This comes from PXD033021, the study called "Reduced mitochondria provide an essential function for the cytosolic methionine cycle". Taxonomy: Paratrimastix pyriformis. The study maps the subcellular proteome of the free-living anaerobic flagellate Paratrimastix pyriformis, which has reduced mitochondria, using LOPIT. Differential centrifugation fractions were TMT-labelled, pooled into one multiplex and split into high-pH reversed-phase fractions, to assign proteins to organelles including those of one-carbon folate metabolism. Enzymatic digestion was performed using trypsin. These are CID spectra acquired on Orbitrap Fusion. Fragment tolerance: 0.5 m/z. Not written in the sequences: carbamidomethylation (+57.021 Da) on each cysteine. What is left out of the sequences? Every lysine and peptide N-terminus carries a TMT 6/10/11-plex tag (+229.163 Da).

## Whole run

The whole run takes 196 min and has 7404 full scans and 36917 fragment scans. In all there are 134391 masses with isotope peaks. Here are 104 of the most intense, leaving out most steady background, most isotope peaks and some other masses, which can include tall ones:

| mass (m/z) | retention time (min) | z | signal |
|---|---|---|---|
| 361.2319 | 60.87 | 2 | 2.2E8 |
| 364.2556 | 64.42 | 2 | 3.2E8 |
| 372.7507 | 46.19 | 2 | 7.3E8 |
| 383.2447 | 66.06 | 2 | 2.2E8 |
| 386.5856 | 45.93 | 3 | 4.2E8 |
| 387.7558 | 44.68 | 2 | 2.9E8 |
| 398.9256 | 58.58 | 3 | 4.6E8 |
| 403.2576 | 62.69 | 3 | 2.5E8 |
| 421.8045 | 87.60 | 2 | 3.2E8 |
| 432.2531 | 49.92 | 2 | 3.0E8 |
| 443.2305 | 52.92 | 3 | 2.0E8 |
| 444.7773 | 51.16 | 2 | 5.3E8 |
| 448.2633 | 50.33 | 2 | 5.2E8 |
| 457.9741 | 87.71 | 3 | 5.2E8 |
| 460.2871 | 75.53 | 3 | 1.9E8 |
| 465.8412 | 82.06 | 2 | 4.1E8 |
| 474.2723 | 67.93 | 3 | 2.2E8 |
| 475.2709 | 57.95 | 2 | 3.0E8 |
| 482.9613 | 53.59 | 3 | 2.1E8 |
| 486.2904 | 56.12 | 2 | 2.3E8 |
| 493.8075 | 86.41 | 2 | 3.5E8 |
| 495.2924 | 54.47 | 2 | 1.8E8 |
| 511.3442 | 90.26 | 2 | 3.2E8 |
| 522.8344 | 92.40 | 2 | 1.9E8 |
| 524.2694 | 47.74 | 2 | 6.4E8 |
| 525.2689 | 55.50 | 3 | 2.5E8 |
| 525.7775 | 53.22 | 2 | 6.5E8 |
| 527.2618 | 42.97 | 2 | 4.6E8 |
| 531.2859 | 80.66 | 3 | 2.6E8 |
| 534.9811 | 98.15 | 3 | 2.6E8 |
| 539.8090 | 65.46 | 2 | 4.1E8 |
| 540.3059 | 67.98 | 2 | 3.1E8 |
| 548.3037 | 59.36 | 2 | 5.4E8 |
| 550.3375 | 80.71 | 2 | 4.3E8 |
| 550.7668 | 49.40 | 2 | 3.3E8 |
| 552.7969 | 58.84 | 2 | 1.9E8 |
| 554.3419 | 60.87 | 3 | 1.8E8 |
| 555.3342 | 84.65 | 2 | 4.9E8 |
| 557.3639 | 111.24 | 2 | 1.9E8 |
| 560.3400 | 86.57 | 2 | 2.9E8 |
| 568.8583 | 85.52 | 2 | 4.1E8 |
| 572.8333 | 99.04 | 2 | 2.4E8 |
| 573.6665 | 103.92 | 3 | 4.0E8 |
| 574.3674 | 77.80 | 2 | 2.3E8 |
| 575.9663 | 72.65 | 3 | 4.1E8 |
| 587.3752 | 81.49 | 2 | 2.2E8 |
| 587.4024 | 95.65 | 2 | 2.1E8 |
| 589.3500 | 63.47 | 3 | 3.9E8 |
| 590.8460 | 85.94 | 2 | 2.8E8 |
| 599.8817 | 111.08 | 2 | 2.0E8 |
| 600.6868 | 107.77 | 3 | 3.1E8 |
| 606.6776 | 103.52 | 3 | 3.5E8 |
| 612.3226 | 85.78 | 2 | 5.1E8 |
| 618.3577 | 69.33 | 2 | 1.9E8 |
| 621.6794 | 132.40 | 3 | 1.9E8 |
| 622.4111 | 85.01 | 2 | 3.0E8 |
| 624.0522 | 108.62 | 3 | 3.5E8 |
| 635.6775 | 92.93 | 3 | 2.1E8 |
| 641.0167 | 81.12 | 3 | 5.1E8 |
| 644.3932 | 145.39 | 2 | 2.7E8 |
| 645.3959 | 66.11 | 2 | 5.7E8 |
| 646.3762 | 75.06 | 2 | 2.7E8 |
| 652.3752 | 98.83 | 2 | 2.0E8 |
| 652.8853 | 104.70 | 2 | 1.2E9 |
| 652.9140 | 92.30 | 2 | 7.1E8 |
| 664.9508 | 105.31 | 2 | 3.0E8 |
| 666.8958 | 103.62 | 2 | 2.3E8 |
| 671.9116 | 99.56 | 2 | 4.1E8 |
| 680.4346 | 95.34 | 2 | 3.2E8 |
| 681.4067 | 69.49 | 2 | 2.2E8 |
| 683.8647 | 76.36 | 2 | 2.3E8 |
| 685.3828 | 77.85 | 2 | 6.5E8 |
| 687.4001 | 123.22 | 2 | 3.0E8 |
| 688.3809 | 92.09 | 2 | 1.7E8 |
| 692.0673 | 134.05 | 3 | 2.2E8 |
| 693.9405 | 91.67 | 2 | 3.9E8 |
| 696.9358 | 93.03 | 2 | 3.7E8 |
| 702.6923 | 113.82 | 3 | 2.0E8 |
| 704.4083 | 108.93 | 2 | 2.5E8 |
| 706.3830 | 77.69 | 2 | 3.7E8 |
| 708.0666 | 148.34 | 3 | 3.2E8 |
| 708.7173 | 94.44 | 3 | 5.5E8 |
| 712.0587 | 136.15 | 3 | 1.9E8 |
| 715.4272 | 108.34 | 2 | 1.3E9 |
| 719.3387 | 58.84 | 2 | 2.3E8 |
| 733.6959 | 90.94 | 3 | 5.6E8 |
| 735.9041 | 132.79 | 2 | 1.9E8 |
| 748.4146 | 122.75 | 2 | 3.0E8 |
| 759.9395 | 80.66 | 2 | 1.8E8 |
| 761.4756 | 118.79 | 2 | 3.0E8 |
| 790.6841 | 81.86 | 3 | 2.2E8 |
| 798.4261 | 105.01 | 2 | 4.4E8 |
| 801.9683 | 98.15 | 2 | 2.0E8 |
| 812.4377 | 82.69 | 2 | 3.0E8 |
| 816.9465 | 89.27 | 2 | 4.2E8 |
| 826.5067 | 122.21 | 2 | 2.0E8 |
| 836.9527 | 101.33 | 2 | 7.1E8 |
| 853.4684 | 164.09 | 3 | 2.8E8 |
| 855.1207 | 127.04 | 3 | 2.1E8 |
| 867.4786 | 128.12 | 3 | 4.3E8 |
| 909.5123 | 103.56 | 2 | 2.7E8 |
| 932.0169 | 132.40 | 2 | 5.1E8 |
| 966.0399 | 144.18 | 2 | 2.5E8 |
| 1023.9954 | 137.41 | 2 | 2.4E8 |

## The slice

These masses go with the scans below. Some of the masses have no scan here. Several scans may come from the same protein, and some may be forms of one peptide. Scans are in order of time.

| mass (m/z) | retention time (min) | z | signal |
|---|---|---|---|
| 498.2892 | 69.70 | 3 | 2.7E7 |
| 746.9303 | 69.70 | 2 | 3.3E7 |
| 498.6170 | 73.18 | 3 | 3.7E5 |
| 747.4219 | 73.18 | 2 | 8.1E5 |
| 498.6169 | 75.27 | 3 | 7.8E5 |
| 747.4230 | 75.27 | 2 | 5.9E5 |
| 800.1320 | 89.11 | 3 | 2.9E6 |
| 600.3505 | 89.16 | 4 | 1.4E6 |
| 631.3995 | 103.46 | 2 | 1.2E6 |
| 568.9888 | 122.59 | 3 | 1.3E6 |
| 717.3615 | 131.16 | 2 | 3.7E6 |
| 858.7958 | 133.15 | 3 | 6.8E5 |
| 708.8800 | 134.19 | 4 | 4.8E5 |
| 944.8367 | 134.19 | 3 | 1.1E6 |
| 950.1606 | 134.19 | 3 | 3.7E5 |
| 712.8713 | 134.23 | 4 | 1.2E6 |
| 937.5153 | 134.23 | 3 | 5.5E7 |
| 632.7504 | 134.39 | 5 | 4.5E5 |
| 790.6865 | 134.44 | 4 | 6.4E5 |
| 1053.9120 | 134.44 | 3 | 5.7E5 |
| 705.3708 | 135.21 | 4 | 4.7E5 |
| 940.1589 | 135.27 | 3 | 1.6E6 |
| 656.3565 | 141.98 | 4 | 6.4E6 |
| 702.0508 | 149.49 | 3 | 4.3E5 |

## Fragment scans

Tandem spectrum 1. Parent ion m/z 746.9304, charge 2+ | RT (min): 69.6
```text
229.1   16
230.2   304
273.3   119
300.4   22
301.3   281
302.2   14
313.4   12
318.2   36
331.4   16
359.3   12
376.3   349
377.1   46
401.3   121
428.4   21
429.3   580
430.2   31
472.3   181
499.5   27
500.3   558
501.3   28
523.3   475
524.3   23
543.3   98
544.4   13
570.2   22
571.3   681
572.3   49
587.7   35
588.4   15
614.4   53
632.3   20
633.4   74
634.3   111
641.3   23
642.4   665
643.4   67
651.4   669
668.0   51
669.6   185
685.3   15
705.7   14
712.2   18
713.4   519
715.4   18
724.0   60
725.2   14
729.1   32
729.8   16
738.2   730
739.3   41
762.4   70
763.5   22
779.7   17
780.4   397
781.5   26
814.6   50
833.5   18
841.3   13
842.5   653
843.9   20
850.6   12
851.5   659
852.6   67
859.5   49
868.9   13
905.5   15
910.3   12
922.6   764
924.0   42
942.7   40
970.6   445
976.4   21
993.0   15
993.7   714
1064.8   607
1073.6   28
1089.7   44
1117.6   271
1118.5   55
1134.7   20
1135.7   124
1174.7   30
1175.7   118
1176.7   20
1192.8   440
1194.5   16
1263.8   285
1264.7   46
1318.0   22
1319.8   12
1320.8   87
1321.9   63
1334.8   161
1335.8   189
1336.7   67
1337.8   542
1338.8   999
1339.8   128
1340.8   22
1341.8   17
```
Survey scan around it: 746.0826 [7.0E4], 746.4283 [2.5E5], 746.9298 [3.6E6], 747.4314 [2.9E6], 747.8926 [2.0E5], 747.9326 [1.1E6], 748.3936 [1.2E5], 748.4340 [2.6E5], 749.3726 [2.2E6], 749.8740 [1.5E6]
Fragment annotation:
* 922.6 = y6
* 738.2 = prec-H2O(2+)
* 993.7 = y7
* 571.3 = b4
* 651.4 = y3
* 642.4 = b5
* 851.5 = y5
* 842.5 = b7
* 429.3 = b2
* 500.3 = b3
* 713.4 = b6
* 523.3 = y2
* 970.6 = b8
* 1192.8 = y9
* 780.4 = y4
* 376.3 = y1
* 301.3 = b1
* 1117.6 = b9
* 472.3 = a3
* 401.3 = a2
* 273.3 = a1
* 1175.7 = y9-NH3
* 634.3 = y3-NH3
* 543.3 = a4
* 633.4 = y3-H2O
* 762.4 = y4-H2O
* 643.4 = b5+i
* 852.6 = y5+i
* 1118.5 = b9+i
* 614.4 = a5
* 814.6 = a7
* 572.3 = b4+i
* 1089.7 = a9
* 430.2 = b2+i
* 1174.7 = y9-H2O
* 501.3 = b3+i
* 781.5 = y4+i
* 524.3 = y2+i
* 1176.7 = y9-NH3+i
Proposed sequence: AQAAAAEQFK
Match confidence: high
From: Nascent polypeptide-associated complex subunit alpha (PAPYR_5623, A0ABQ8UHE0)

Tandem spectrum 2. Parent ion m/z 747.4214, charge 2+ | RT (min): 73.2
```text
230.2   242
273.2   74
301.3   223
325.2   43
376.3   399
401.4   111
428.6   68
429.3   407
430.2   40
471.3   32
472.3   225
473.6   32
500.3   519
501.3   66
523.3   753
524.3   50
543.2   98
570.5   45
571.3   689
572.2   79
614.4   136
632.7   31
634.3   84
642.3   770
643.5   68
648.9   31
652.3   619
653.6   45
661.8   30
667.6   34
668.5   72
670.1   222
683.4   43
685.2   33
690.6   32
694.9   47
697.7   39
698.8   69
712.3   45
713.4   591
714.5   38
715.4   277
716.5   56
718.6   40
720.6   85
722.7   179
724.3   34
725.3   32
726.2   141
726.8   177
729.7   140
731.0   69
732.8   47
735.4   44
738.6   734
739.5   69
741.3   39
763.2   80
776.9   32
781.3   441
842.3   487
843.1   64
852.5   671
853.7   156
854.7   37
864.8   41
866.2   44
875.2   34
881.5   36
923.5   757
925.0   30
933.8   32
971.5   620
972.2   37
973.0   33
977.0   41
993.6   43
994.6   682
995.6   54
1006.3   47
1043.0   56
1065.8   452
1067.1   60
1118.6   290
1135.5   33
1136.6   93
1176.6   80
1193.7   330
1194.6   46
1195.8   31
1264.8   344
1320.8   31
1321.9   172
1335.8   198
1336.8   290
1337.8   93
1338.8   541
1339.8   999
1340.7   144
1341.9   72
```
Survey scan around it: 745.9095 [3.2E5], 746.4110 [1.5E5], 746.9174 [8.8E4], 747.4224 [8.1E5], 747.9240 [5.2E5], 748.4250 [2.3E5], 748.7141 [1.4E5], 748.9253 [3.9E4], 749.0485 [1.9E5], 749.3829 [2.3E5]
Against scan 1, the neutral mass is about 0.98 Da heavier. Shared peaks include scan 1's b2, b3, b4, b5, b6, b7, y1 and y2.
Fragment annotation:
* 642.3 = b5
* 923.5 = y6
* 523.3 = y2
* 738.6 = prec-H2O(2+)
* 571.3 = b4
* 994.6 = y7
* 852.5 = y5
* 971.5 = b8
* 652.3 = y3
* 713.4 = b6
* 500.3 = b3
* 842.3 = b7
* 781.3 = y4
* 429.3 = b2
* 376.3 = y1
* 1193.7 = y9
* 1118.6 = b9
* 472.3 = a3
* 301.3 = b1
* 853.7 = y5+i
* 614.4 = a5
* 401.4 = a2
* 543.2 = a4
* 634.3 = y3-H2O
* 1176.6 = y9-NH3
* 572.2 = b4+i
* 273.2 = a1
* 501.3 = b3+i
* 995.6 = y7+i
* 524.3 = y2+i
* 1194.6 = y9+i
* 430.2 = b2+i
* 714.5 = b6+i
Proposed sequence: AQAAAAEQ[+0.9840]FK
Match confidence: high
From: Nascent polypeptide-associated complex subunit alpha (PAPYR_5623, A0ABQ8UHE0)

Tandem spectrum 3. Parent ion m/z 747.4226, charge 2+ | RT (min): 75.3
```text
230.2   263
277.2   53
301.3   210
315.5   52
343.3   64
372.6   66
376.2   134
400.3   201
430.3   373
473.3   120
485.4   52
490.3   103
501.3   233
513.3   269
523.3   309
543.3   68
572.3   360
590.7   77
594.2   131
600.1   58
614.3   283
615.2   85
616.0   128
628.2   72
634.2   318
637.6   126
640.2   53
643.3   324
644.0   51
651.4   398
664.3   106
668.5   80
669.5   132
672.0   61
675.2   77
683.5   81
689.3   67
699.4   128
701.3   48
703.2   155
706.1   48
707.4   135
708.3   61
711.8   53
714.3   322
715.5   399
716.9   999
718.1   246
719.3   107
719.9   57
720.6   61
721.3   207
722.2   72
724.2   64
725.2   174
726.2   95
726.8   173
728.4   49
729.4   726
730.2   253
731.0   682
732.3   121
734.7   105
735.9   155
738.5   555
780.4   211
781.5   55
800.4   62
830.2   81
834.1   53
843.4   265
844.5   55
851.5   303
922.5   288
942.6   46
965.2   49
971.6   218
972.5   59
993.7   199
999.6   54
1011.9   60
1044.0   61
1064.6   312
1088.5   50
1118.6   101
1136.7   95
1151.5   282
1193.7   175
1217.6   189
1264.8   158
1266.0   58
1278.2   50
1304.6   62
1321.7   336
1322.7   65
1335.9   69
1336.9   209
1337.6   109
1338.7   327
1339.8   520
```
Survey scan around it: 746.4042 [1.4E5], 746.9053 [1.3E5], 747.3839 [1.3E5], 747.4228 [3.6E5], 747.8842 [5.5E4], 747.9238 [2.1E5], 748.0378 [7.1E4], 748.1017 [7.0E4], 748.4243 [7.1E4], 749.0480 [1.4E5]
The same precursor as scan 2, but 2 min later. A modification may sit on another residue here, which would move the fragments between the two sites. The peaks in common include that scan's b1, b8, b9, y1, y2 and y9.
Fragment annotation:
* 738.5 = prec-H2O(2+)
* 651.4 = y3
* 430.3 = b2
* 572.3 = b4
* 643.3 = b5
* 714.3 = b6
* 1064.6 = y8
* 523.3 = y2
* 851.5 = y5
* 922.5 = y6
* 843.4 = b7
* 501.3 = b3
* 971.6 = b8
* 780.4 = y4
* 301.3 = b1
* 1193.7 = y9
* 376.2 = y1
* 473.3 = a3
* 1118.6 = b9
* 972.5 = b8+i
* 781.5 = y4+i
* 844.5 = b7+i
Proposed sequence: AQ[+0.9840]AAAAEQFK
Match confidence: high
From: Nascent polypeptide-associated complex subunit alpha (PAPYR_5623, A0ABQ8UHE0)

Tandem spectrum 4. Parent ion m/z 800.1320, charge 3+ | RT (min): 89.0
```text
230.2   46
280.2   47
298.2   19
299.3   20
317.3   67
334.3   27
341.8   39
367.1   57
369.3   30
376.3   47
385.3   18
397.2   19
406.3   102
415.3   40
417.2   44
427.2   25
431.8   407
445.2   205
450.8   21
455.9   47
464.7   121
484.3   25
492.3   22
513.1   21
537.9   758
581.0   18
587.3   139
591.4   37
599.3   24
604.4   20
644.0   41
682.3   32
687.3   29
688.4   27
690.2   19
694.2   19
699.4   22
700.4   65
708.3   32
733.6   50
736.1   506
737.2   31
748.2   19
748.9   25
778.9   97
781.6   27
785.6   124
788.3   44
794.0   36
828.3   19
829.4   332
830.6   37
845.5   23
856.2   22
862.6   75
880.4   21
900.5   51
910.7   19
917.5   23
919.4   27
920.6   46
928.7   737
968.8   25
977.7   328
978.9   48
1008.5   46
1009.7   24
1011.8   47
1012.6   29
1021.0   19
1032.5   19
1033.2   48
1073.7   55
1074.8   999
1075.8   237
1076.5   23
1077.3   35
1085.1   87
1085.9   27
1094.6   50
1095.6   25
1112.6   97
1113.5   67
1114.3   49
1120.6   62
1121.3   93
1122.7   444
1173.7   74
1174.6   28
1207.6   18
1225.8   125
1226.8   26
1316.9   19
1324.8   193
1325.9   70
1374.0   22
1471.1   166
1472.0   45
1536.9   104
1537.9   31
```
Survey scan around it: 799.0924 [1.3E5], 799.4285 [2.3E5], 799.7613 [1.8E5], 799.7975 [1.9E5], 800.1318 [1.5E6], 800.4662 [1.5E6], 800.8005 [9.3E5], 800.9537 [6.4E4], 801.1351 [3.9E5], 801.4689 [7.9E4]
Fragment annotation:
* 1074.8 = y5
* 537.9 = y5(2+)
* 928.7 = b7
* 736.1 = y9(2+)
* 431.8 = y3(2+)
* 829.4 = b6
* 977.7 = y4
* 1075.8 = y5+i
* 445.2 = b2
* 1324.8 = b11
* 1471.1 = y9
* 587.3 = y6(2+)
* 1225.8 = b10
* 785.6 = y10(2+)
* 464.7 = b7(2+)
* 1536.9 = b13
* 1112.6 = b9
* 862.6 = y3
* 1173.7 = y6
* 1325.9 = b11+i
* 1113.5 = b9+i
* 317.3 = b1
* 700.4 = b5
* 1094.6 = b9-H2O
* 733.6 = y2
* 376.3 = y1
* 1472.0 = y9+i
* 1537.9 = b13+i
* 1174.6 = y6+i
* 1226.8 = b10+i
* 1095.6 = b9-H2O+i
* 599.3 = b4
* 1374.0 = y8
Proposed sequence: SQPGTEVPSLVPDEKK
Match confidence: high
From: Nascent polypeptide-associated complex subunit alpha (PAPYR_5623, A0ABQ8UHE0)

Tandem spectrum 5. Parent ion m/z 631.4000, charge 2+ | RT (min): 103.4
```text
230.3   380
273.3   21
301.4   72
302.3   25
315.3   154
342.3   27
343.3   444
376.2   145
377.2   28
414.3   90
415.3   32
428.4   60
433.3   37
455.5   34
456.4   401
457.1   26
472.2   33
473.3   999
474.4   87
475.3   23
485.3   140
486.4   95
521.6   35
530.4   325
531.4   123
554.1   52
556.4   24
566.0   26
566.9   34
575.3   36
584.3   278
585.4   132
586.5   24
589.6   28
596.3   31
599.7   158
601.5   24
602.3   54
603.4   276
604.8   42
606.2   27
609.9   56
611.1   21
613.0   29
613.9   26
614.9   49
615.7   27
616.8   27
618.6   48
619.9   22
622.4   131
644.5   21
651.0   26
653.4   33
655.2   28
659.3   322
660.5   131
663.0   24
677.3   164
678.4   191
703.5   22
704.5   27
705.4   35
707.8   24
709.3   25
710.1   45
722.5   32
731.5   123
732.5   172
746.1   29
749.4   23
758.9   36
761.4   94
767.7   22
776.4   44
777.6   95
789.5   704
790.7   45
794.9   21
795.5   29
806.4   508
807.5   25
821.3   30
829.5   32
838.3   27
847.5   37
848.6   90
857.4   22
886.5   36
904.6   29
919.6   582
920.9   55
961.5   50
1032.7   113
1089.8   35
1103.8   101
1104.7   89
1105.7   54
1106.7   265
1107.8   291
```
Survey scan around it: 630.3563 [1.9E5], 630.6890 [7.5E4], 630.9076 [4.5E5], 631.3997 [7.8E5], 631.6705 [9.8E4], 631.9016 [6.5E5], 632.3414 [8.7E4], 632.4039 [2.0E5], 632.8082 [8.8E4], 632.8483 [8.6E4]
Fragment annotation:
* 473.3 = y2
* 789.5 = b5
* 919.6 = y6
* 806.4 = y5
* 343.3 = b1
* 456.4 = b2
* 659.3 = y4
* 584.3 = y3-H2O
* 603.4 = b3
* 315.3 = a1
* 376.2 = y1
* 622.4 = prec-H2O(2+)
* 474.4 = y2+i
* 428.4 = a2
* 602.3 = y3
* 790.7 = b5+i
* 575.3 = a3
* 886.5 = b6
* 377.2 = y1+i
* 807.5 = y5+i
Proposed sequence: IIFGEPK
Match confidence: high
From: Nascent polypeptide-associated complex subunit alpha (PAPYR_5623, A0ABQ8UHE0)

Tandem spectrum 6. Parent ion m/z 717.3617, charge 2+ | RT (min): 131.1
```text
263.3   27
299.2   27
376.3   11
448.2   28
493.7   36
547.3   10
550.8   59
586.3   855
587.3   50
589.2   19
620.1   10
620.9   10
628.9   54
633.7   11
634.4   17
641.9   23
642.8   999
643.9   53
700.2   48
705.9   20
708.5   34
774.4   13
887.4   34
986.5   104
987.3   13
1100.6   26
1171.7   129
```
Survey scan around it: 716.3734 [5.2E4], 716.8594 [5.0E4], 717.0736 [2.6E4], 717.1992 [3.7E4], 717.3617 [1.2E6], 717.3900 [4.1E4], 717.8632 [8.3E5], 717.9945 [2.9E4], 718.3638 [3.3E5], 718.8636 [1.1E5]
Fragment annotation:
* 1171.7 = b9
* 986.5 = b7
* 887.4 = b6
* 708.5 = prec-H2O(2+)
* 448.2 = y4
* 263.3 = y2
* 1100.6 = b8
* 774.4 = b5
Proposed sequence: ENEGDLVNAIM
Match confidence: fairly high
From: Nascent polypeptide-associated complex subunit alpha (PAPYR_5623, A0ABQ8UHE0)

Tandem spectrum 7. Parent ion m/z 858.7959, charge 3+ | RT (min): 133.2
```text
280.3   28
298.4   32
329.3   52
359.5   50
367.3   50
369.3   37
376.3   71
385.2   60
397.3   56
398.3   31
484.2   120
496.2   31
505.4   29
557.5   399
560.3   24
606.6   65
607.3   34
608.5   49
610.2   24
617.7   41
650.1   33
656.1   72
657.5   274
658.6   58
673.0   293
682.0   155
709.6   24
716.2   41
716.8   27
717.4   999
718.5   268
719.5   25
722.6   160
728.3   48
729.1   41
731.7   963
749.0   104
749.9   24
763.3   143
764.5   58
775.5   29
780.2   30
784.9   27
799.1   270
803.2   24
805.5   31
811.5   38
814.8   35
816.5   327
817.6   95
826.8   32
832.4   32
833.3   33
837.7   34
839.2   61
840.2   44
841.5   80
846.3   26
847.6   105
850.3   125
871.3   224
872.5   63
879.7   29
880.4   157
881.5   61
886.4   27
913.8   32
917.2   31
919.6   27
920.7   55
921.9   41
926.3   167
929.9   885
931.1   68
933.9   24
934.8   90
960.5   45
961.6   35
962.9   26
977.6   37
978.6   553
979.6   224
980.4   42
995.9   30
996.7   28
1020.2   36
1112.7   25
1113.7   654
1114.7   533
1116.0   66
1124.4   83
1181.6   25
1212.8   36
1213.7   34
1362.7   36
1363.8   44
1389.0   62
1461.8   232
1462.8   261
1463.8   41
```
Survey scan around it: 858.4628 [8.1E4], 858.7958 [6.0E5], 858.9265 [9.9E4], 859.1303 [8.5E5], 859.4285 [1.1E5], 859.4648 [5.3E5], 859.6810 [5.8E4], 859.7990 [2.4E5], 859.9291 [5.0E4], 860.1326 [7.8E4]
Fragment annotation:
* 717.4 = y4
* 731.7 = b12(2+)
* 929.9 = b16(2+)
* 1113.7 = y8
* 978.6 = b7
* 1114.7 = y8+i
* 557.5 = y8(2+)
* 816.5 = y5
* 673.0 = b11-H2O(2+)
* 799.1 = y13(2+)
* 718.5 = y4+i
* 1462.8 = b12+i
* 1461.8 = b12
* 871.3 = b15-H2O(2+)
* 979.6 = b7+i
* 880.4 = b15(2+)
* 682.0 = b11(2+)
* 763.3 = b5
* 817.6 = y5+i
* 376.3 = y1
* 764.5 = b5+i
* 960.5 = b7-H2O
* 1212.8 = y9
* 1362.7 = b11
* 1213.7 = y9+i
* 832.4 = b6-H2O
* 505.4 = y2
Proposed sequence: DFSALSQPGTEVPSLVPDEK
Match confidence: high
From: Nascent polypeptide-associated complex subunit alpha (PAPYR_5623, A0ABQ8UHE0)

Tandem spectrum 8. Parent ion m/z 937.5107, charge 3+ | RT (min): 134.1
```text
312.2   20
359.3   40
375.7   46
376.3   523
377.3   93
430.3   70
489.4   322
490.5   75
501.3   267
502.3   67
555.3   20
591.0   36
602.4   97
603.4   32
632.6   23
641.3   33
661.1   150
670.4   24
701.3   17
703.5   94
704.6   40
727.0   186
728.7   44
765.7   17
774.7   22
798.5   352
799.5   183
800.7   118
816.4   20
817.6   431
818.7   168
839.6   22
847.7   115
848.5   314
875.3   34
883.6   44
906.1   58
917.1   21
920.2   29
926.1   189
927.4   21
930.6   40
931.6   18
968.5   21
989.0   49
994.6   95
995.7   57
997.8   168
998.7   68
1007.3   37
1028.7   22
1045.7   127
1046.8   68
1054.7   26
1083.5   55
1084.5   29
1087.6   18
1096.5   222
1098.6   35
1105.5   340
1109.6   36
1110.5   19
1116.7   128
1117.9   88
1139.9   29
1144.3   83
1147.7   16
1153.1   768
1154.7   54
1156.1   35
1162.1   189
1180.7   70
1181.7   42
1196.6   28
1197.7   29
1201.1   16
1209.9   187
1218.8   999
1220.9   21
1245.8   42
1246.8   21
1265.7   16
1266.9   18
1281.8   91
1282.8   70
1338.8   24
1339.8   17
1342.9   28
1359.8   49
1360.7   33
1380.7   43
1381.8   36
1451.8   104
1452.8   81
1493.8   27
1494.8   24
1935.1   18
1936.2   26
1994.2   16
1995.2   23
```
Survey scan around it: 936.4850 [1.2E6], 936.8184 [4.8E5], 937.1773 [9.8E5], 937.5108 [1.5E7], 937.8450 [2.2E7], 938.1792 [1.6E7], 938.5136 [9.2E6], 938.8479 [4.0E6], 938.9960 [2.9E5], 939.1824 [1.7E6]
Fragment annotation:
* 376.3 = y1
* 817.6 = y5
* 798.5 = b6
* 1105.5 = b20(2+)
* 489.4 = y2
* 501.3 = b3
* 1096.5 = b20-H2O(2+) or b20-NH3(2+)
* 799.5 = b6+i
* 818.7 = y5+i
* 997.8 = b18(2+)
* 661.1 = b12-H2O(2+)
* 1116.7 = y8
* 1045.7 = y7
* 1451.8 = b13
* 602.4 = y3
* 994.6 = b8
* 703.5 = y4
* 377.3 = y1+i
* 1281.8 = b11
* 1117.9 = y8+i
* 1452.8 = b13+i
* 490.5 = y2+i
* 1282.8 = b11+i
* 1180.7 = b10
* 430.3 = b2
* 1046.8 = y7+i
* 502.3 = b3+i
* 995.7 = b8+i
* 1359.8 = y10
* 883.6 = b16(2+)
* 1181.7 = b10+i
* 1245.8 = y9
* 704.6 = y4+i
* 930.6 = y6
* 1007.3 = y17(2+)
* 1109.6 = b9
* 1360.7 = y10+i
* 641.3 = b11(2+)
* 603.4 = y3+i
* 1342.9 = y10-NH3
* 1054.7 = b19(2+)
* 1338.8 = b12
* 632.6 = b11-H2O(2+)
* 1028.7 = y7-NH3
* 1246.8 = y9+i
* 1110.5 = b9+i
* 931.6 = y6+i
* 1339.8 = b12+i
Proposed sequence: EAAPEAPVDATGLNEADINTLIK
Match confidence: high
From: Nascent polypeptide-associated complex subunit alpha (PAPYR_5623, A0ABQ8UHE0)

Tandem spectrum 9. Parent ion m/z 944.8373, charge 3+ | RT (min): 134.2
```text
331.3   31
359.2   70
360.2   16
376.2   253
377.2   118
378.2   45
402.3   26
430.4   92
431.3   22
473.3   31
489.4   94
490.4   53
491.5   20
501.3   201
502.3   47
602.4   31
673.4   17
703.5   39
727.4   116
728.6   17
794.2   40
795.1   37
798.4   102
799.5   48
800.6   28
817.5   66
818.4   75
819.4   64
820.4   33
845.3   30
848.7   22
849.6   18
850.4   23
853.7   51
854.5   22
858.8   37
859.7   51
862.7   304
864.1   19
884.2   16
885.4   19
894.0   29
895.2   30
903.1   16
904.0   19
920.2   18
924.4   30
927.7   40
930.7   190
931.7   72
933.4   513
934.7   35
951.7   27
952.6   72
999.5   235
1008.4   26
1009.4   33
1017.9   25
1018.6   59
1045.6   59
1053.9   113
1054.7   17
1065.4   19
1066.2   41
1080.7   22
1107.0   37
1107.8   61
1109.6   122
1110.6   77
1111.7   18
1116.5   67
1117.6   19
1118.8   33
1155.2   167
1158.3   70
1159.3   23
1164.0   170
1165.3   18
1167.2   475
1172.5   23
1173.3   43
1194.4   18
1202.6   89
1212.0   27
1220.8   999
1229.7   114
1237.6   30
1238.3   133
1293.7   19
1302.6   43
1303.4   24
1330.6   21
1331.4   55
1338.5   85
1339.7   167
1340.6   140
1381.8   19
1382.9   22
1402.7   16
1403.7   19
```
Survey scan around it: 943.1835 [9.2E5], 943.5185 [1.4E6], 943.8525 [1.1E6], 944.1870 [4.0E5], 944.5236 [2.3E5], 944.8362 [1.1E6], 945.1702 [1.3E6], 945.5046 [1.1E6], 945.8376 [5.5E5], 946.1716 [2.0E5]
Against scan 8, the neutral mass is about 21.98 Da heavier. The peaks in common include that scan's b9, y1, y2, y3, y4, y5, y6 and y7. Shifted by that mass: that scan's y10 to 1381.8.
Fragment annotation:
* 862.7 = y14(2+)
* 376.2 = y1
* 999.5 = b18-H2O(2+)
* 501.3 = b3
* 930.7 = y6
* 1109.6 = b9
* 727.4 = b5
* 1053.9 = y18(2+)
* 798.4 = b6
* 489.4 = y2
* 430.4 = b2
* 1110.6 = b9+i
* 931.7 = y6+i
* 817.5 = y5
* 1045.6 = y7
* 502.3 = b3+i
* 703.5 = y4
* 331.3 = a1
* 602.4 = y3
* 473.3 = a3
* 402.3 = a2
* 431.3 = b2+i
* 1381.8 = y10
* 728.6 = b5+i
Proposed sequence: EAAPEAPVDATGLNEADINTLIK with a sodium ion in place of a proton (+21.982 Da); the site is not settled
Match confidence: fairly high
From: Nascent polypeptide-associated complex subunit alpha (PAPYR_5623, A0ABQ8UHE0)

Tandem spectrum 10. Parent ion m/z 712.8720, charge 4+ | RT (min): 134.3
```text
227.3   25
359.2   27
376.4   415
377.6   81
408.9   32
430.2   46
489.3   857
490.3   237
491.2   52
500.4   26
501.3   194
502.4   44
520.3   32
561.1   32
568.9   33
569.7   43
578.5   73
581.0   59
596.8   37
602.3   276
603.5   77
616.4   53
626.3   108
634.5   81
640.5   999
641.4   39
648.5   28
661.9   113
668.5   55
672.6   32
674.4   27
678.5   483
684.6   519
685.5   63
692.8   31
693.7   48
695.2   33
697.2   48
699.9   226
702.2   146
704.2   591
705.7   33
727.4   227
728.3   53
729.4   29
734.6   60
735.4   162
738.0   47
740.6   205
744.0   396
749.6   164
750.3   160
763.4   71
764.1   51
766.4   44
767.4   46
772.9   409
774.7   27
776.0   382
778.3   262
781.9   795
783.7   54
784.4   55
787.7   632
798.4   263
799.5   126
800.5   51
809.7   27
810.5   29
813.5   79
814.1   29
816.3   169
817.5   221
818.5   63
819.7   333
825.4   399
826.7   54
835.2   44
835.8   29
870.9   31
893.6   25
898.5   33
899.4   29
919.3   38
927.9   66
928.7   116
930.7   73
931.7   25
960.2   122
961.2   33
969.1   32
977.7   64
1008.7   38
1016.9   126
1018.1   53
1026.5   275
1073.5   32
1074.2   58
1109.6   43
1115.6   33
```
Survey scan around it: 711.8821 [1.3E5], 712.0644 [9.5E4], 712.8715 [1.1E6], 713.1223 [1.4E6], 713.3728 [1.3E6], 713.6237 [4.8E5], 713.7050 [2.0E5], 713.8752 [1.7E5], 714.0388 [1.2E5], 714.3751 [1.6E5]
Against scan 8, this peptide measures about 37.95 Da heavier. Recurring here: that scan's b3, b6, b9, y1, y2, y3, y5 and y6. Shifted by that mass, divided by the ion's charge: scan 8's b19(2+) to 1073.5.
Fragment annotation:
* 489.3 = y2
* 376.4 = y1
* 602.3 = y3
* 798.4 = b6
* 490.3 = y2+i
* 727.4 = b5
* 817.5 = y5
* 501.3 = b3
* 1016.9 = b18(2+) or y17-H2O(2+)
* 960.2 = b17(2+)
* 603.5 = y3+i
* 930.7 = y6
* 818.5 = y5+i
* 784.4 = y12(2+)
* 728.3 = b5+i
* 430.2 = b2
* 502.4 = b3+i
* 1109.6 = b9
* 1073.5 = b19(2+)
* 359.2 = b1
* 931.7 = y6+i
Proposed sequence: EAAPEAPVDATGLNEADINTLIK + a calcium ion in place of two protons (+37.947 Da) (site open)
Match confidence: fairly high
From: Nascent polypeptide-associated complex subunit alpha (PAPYR_5623, A0ABQ8UHE0)

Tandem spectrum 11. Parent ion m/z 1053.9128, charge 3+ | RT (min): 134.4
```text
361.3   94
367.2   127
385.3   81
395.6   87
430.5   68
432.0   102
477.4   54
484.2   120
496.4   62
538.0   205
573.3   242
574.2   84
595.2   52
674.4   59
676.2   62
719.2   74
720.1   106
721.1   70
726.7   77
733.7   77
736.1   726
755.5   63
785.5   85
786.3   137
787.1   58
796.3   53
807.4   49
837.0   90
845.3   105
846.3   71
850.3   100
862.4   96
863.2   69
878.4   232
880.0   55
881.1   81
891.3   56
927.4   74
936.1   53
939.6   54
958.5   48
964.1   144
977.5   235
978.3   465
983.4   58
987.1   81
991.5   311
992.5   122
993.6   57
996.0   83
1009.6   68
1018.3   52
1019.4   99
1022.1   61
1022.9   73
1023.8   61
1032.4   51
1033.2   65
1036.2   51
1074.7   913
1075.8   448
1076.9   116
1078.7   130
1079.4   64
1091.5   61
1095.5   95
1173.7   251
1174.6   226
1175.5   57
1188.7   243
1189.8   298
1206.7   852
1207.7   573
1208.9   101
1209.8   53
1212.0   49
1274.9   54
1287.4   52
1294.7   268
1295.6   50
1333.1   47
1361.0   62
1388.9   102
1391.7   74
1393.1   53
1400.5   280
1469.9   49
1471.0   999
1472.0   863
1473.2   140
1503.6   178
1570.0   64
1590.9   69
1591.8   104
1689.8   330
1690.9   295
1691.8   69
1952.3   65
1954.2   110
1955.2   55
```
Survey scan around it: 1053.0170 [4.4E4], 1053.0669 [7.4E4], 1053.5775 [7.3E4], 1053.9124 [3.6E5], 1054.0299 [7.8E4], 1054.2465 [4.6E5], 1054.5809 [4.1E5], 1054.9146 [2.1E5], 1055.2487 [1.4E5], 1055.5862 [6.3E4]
Compared with scan 4, this peptide measures about 761.34 Da heavier. Recurring here: scan 4's y2, y3, y3(2+), y5, y5(2+), y6, y9 and y9(2+). Shifted by that mass, divided by the ion's charge: that scan's b2 to 1206.7 (b9 here), b6 to 1590.9 (b13 here), b7 to 1689.8 (b14 here), b7(2+) to 845.3 (b14(2+) here).
Fragment annotation:
* 1471.0 = y9
* 1074.7 = y5
* 1472.0 = y9+i
* 1206.7 = b9
* 736.1 = y9(2+)
* 1207.7 = b9+i
* 1075.8 = y5+i
* 1689.8 = b14
* 991.5 = b7
* 1690.9 = b14+i
* 1400.5 = y22(2+)
* 1294.7 = y20(2+)
* 1173.7 = y6
* 1188.7 = b9-H2O
* 573.3 = b3
* 977.5 = y4 or y14(2+)
* 878.4 = b6
* 1174.6 = y6+i
* 538.0 = y5(2+)
* 367.2 = y2(2+)
* 992.5 = b7+i
* 1954.2 = y14
* 845.3 = b14(2+)
* 432.0 = y3(2+)
* 850.3 = y11(2+) or a6
* 862.4 = y3
* 361.3 = b1
* 785.5 = y10(2+) or y18(3+)
* 574.2 = b3+i
* 733.7 = y2
* 1590.9 = b13
* 863.2 = y3+i
* 1570.0 = y10
* 1955.2 = y14+i
* 807.4 = b5
Proposed sequence: MPDFSALSQPGTEVPSLVPDEKK
Match confidence: high
From: Nascent polypeptide-associated complex subunit alpha (PAPYR_5623, A0ABQ8UHE0)

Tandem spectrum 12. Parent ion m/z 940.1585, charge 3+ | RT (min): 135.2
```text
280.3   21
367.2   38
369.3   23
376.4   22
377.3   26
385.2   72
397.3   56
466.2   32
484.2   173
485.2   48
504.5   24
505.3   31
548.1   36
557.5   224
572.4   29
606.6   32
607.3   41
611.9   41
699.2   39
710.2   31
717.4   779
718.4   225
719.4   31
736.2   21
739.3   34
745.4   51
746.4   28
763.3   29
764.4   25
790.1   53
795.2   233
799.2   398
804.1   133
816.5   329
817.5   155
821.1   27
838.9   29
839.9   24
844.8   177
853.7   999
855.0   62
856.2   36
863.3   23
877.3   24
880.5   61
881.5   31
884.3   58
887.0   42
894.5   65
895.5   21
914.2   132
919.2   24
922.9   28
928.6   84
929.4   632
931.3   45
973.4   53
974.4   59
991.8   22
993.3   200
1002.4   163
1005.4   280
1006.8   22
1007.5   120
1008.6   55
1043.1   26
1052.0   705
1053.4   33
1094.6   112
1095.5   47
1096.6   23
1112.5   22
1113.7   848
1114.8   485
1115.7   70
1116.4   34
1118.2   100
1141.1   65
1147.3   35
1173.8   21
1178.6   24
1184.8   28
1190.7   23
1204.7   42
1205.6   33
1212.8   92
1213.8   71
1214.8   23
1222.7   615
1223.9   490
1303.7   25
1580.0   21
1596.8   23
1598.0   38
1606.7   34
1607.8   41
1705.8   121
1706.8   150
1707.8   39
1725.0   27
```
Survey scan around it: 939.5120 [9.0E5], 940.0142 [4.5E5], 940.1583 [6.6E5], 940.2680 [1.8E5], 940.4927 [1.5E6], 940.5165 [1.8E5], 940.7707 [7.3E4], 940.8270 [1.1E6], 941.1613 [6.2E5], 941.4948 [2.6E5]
Relative to scan 7, the neutral mass is about 244.09 Da heavier. Recurring here: that scan's y1, y2, y4, y5, y8, y8(2+), y9 and y13(2+). Shifted by that mass, divided by the ion's charge: that scan's b5 to 1007.5 (b7 here), b7 to 1222.7 (b9 here), b11 to 1606.7 (b13 here), b11(2+) to 804.1 (b13(2+) here), b12 to 1705.8 (b14 here).
Fragment annotation:
* 853.7 = b14(2+)
* 1113.7 = y8
* 717.4 = y4
* 1052.0 = b18(2+)
* 929.4 = y6
* 1222.7 = b9
* 1114.8 = y8+i
* 799.2 = y13(2+)
* 816.5 = y5
* 795.2 = b13-H2O(2+)
* 718.4 = y4+i
* 557.5 = y8(2+)
* 993.3 = b17-H2O(2+)
* 844.8 = b14-H2O(2+) or b14-NH3(2+)
* 1002.4 = b17(2+)
* 817.5 = y5+i
* 804.1 = b13(2+)
* 1705.8 = b14
* 1007.5 = b7
* 1094.6 = b8
* 1212.8 = y9
* 1213.8 = y9+i
* 894.5 = b6
* 1008.6 = b7+i
* 1095.5 = b8+i
* 1204.7 = b9-H2O
* 1607.8 = b13+i
* 1606.7 = b13
* 739.3 = b12(2+)
* 505.3 = y2
* 1725.0 = y14
* 377.3 = b1
* 1596.8 = y13
* 376.4 = y1
* 895.5 = b6+i
Proposed sequence: M[+15.9949]PDFSALSQPGTEVPSLVPDEK
Match confidence: high
From: Nascent polypeptide-associated complex subunit alpha (PAPYR_5623, A0ABQ8UHE0)

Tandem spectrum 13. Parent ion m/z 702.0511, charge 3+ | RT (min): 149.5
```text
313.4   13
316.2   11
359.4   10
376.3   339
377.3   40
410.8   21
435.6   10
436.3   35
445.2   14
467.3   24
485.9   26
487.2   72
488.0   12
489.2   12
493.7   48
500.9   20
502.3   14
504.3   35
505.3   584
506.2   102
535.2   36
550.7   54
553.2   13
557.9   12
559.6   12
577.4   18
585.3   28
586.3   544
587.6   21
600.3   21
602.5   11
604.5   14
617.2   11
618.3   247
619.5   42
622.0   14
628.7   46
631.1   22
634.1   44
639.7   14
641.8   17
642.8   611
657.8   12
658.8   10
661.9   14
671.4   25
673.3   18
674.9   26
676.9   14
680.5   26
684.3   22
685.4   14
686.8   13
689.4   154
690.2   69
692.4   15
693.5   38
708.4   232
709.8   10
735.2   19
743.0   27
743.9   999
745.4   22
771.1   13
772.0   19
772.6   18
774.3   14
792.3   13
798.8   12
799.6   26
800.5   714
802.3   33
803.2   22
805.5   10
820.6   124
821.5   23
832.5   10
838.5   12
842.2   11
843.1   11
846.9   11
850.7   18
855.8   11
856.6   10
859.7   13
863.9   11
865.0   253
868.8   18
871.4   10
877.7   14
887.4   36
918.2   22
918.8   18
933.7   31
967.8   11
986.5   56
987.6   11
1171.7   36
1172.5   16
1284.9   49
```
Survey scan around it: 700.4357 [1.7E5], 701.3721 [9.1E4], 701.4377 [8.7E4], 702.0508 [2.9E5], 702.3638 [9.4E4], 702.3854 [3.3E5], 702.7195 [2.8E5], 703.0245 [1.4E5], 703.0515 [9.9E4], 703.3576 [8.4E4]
Compared with scan 6, this peptide measures about 670.42 Da heavier. Shared peaks include scan 6's b6, b7 and b9. Shifted by that mass: scan 6's y2 to 933.7 (y6 here).
Fragment annotation:
* 743.9 = b12(2+)
* 800.5 = b13(2+)
* 642.8 = b10(2+)
* 505.3 = y2
* 586.3 = b9(2+)
* 376.3 = y1
* 618.3 = y3
* 708.4 = b11(2+)
* 689.4 = y4
* 820.6 = y5
* 506.2 = y2+i
* 690.2 = y4+i
* 986.5 = b7
* 377.3 = y1+i
* 887.4 = b6
* 1171.7 = b9
* 933.7 = y6
* 585.3 = b3-NH3
* 743.0 = y12-H2O(2+)
* 671.4 = y4-H2O
* 467.3 = y6(2+)
* 821.5 = y5+i
* 410.8 = y5(2+)
* 1172.5 = b9+i
* 987.6 = b7+i
Proposed sequence: ENEGDLVNAIMALQ[+0.9840]K
Match confidence: high
From: Nascent polypeptide-associated complex subunit alpha (PAPYR_5623, A0ABQ8UHE0)

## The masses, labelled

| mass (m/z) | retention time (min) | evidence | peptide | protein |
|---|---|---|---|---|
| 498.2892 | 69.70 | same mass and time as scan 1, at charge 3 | AQAAAAEQFK | Nascent polypeptide-associated complex subunit alpha (A0ABQ8UHE0) |
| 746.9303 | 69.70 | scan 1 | AQAAAAEQFK | Nascent polypeptide-associated complex subunit alpha (A0ABQ8UHE0) |
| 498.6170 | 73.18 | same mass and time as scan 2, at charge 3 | AQAAAAEQ[+0.9840]FK | Nascent polypeptide-associated complex subunit alpha (A0ABQ8UHE0) |
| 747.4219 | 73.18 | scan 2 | AQAAAAEQ[+0.9840]FK | Nascent polypeptide-associated complex subunit alpha (A0ABQ8UHE0) |
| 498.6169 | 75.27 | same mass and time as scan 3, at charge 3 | AQ[+0.9840]AAAAEQFK | Nascent polypeptide-associated complex subunit alpha (A0ABQ8UHE0) |
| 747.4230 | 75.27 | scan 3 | AQ[+0.9840]AAAAEQFK | Nascent polypeptide-associated complex subunit alpha (A0ABQ8UHE0) |
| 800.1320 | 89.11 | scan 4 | SQPGTEVPSLVPDEKK | Nascent polypeptide-associated complex subunit alpha (A0ABQ8UHE0) |
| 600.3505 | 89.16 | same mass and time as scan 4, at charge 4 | SQPGTEVPSLVPDEKK | Nascent polypeptide-associated complex subunit alpha (A0ABQ8UHE0) |
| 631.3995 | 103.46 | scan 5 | IIFGEPK | Nascent polypeptide-associated complex subunit alpha (A0ABQ8UHE0) |
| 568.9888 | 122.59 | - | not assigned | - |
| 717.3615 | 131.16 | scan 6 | ENEGDLVNAIM | Nascent polypeptide-associated complex subunit alpha (A0ABQ8UHE0) |
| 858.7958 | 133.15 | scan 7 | DFSALSQPGTEVPSLVPDEK | Nascent polypeptide-associated complex subunit alpha (A0ABQ8UHE0) |
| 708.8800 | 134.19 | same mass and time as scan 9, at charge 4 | EAAPEAPVDATGLNEADINTLIK plus a sodium ion in place of a proton (+21.982 Da), site not determined | Nascent polypeptide-associated complex subunit alpha (A0ABQ8UHE0) |
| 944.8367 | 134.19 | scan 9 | EAAPEAPVDATGLNEADINTLIK and a sodium ion in place of a proton (+21.982 Da), position not fixed by the fragments | Nascent polypeptide-associated complex subunit alpha (A0ABQ8UHE0) |
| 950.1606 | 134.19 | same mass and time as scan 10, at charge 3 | EAAPEAPVDATGLNEADINTLIK plus a calcium ion in place of two protons (+37.947 Da), site not determined | Nascent polypeptide-associated complex subunit alpha (A0ABQ8UHE0) |
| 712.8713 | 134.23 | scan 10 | EAAPEAPVDATGLNEADINTLIK, carrying a calcium ion in place of two protons (+37.947 Da) at an undetermined site | Nascent polypeptide-associated complex subunit alpha (A0ABQ8UHE0) |
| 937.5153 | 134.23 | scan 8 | EAAPEAPVDATGLNEADINTLIK | Nascent polypeptide-associated complex subunit alpha (A0ABQ8UHE0) |
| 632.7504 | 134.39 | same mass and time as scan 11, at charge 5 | MPDFSALSQPGTEVPSLVPDEKK | Nascent polypeptide-associated complex subunit alpha (A0ABQ8UHE0) |
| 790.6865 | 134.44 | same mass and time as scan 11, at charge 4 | MPDFSALSQPGTEVPSLVPDEKK | Nascent polypeptide-associated complex subunit alpha (A0ABQ8UHE0) |
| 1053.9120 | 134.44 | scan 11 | MPDFSALSQPGTEVPSLVPDEKK | Nascent polypeptide-associated complex subunit alpha (A0ABQ8UHE0) |
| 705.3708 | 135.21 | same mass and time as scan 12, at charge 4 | M[+15.9949]PDFSALSQPGTEVPSLVPDEK | Nascent polypeptide-associated complex subunit alpha (A0ABQ8UHE0) |
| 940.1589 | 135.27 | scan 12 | M[+15.9949]PDFSALSQPGTEVPSLVPDEK | Nascent polypeptide-associated complex subunit alpha (A0ABQ8UHE0) |
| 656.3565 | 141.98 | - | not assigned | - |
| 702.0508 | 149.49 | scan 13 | ENEGDLVNAIMALQ[+0.9840]K | Nascent polypeptide-associated complex subunit alpha (A0ABQ8UHE0) |

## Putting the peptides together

- Scans 1, 2, 3, 4, 5, 6, 7, 8, 9, 10, 11, 12 and 13: 9 peptides of Nascent polypeptide-associated complex subunit alpha (PAPYR_5623, A0ABQ8UHE0). These scans cover residues 108-114, 122-154, 162-184 and 199-213 of its 213 residues.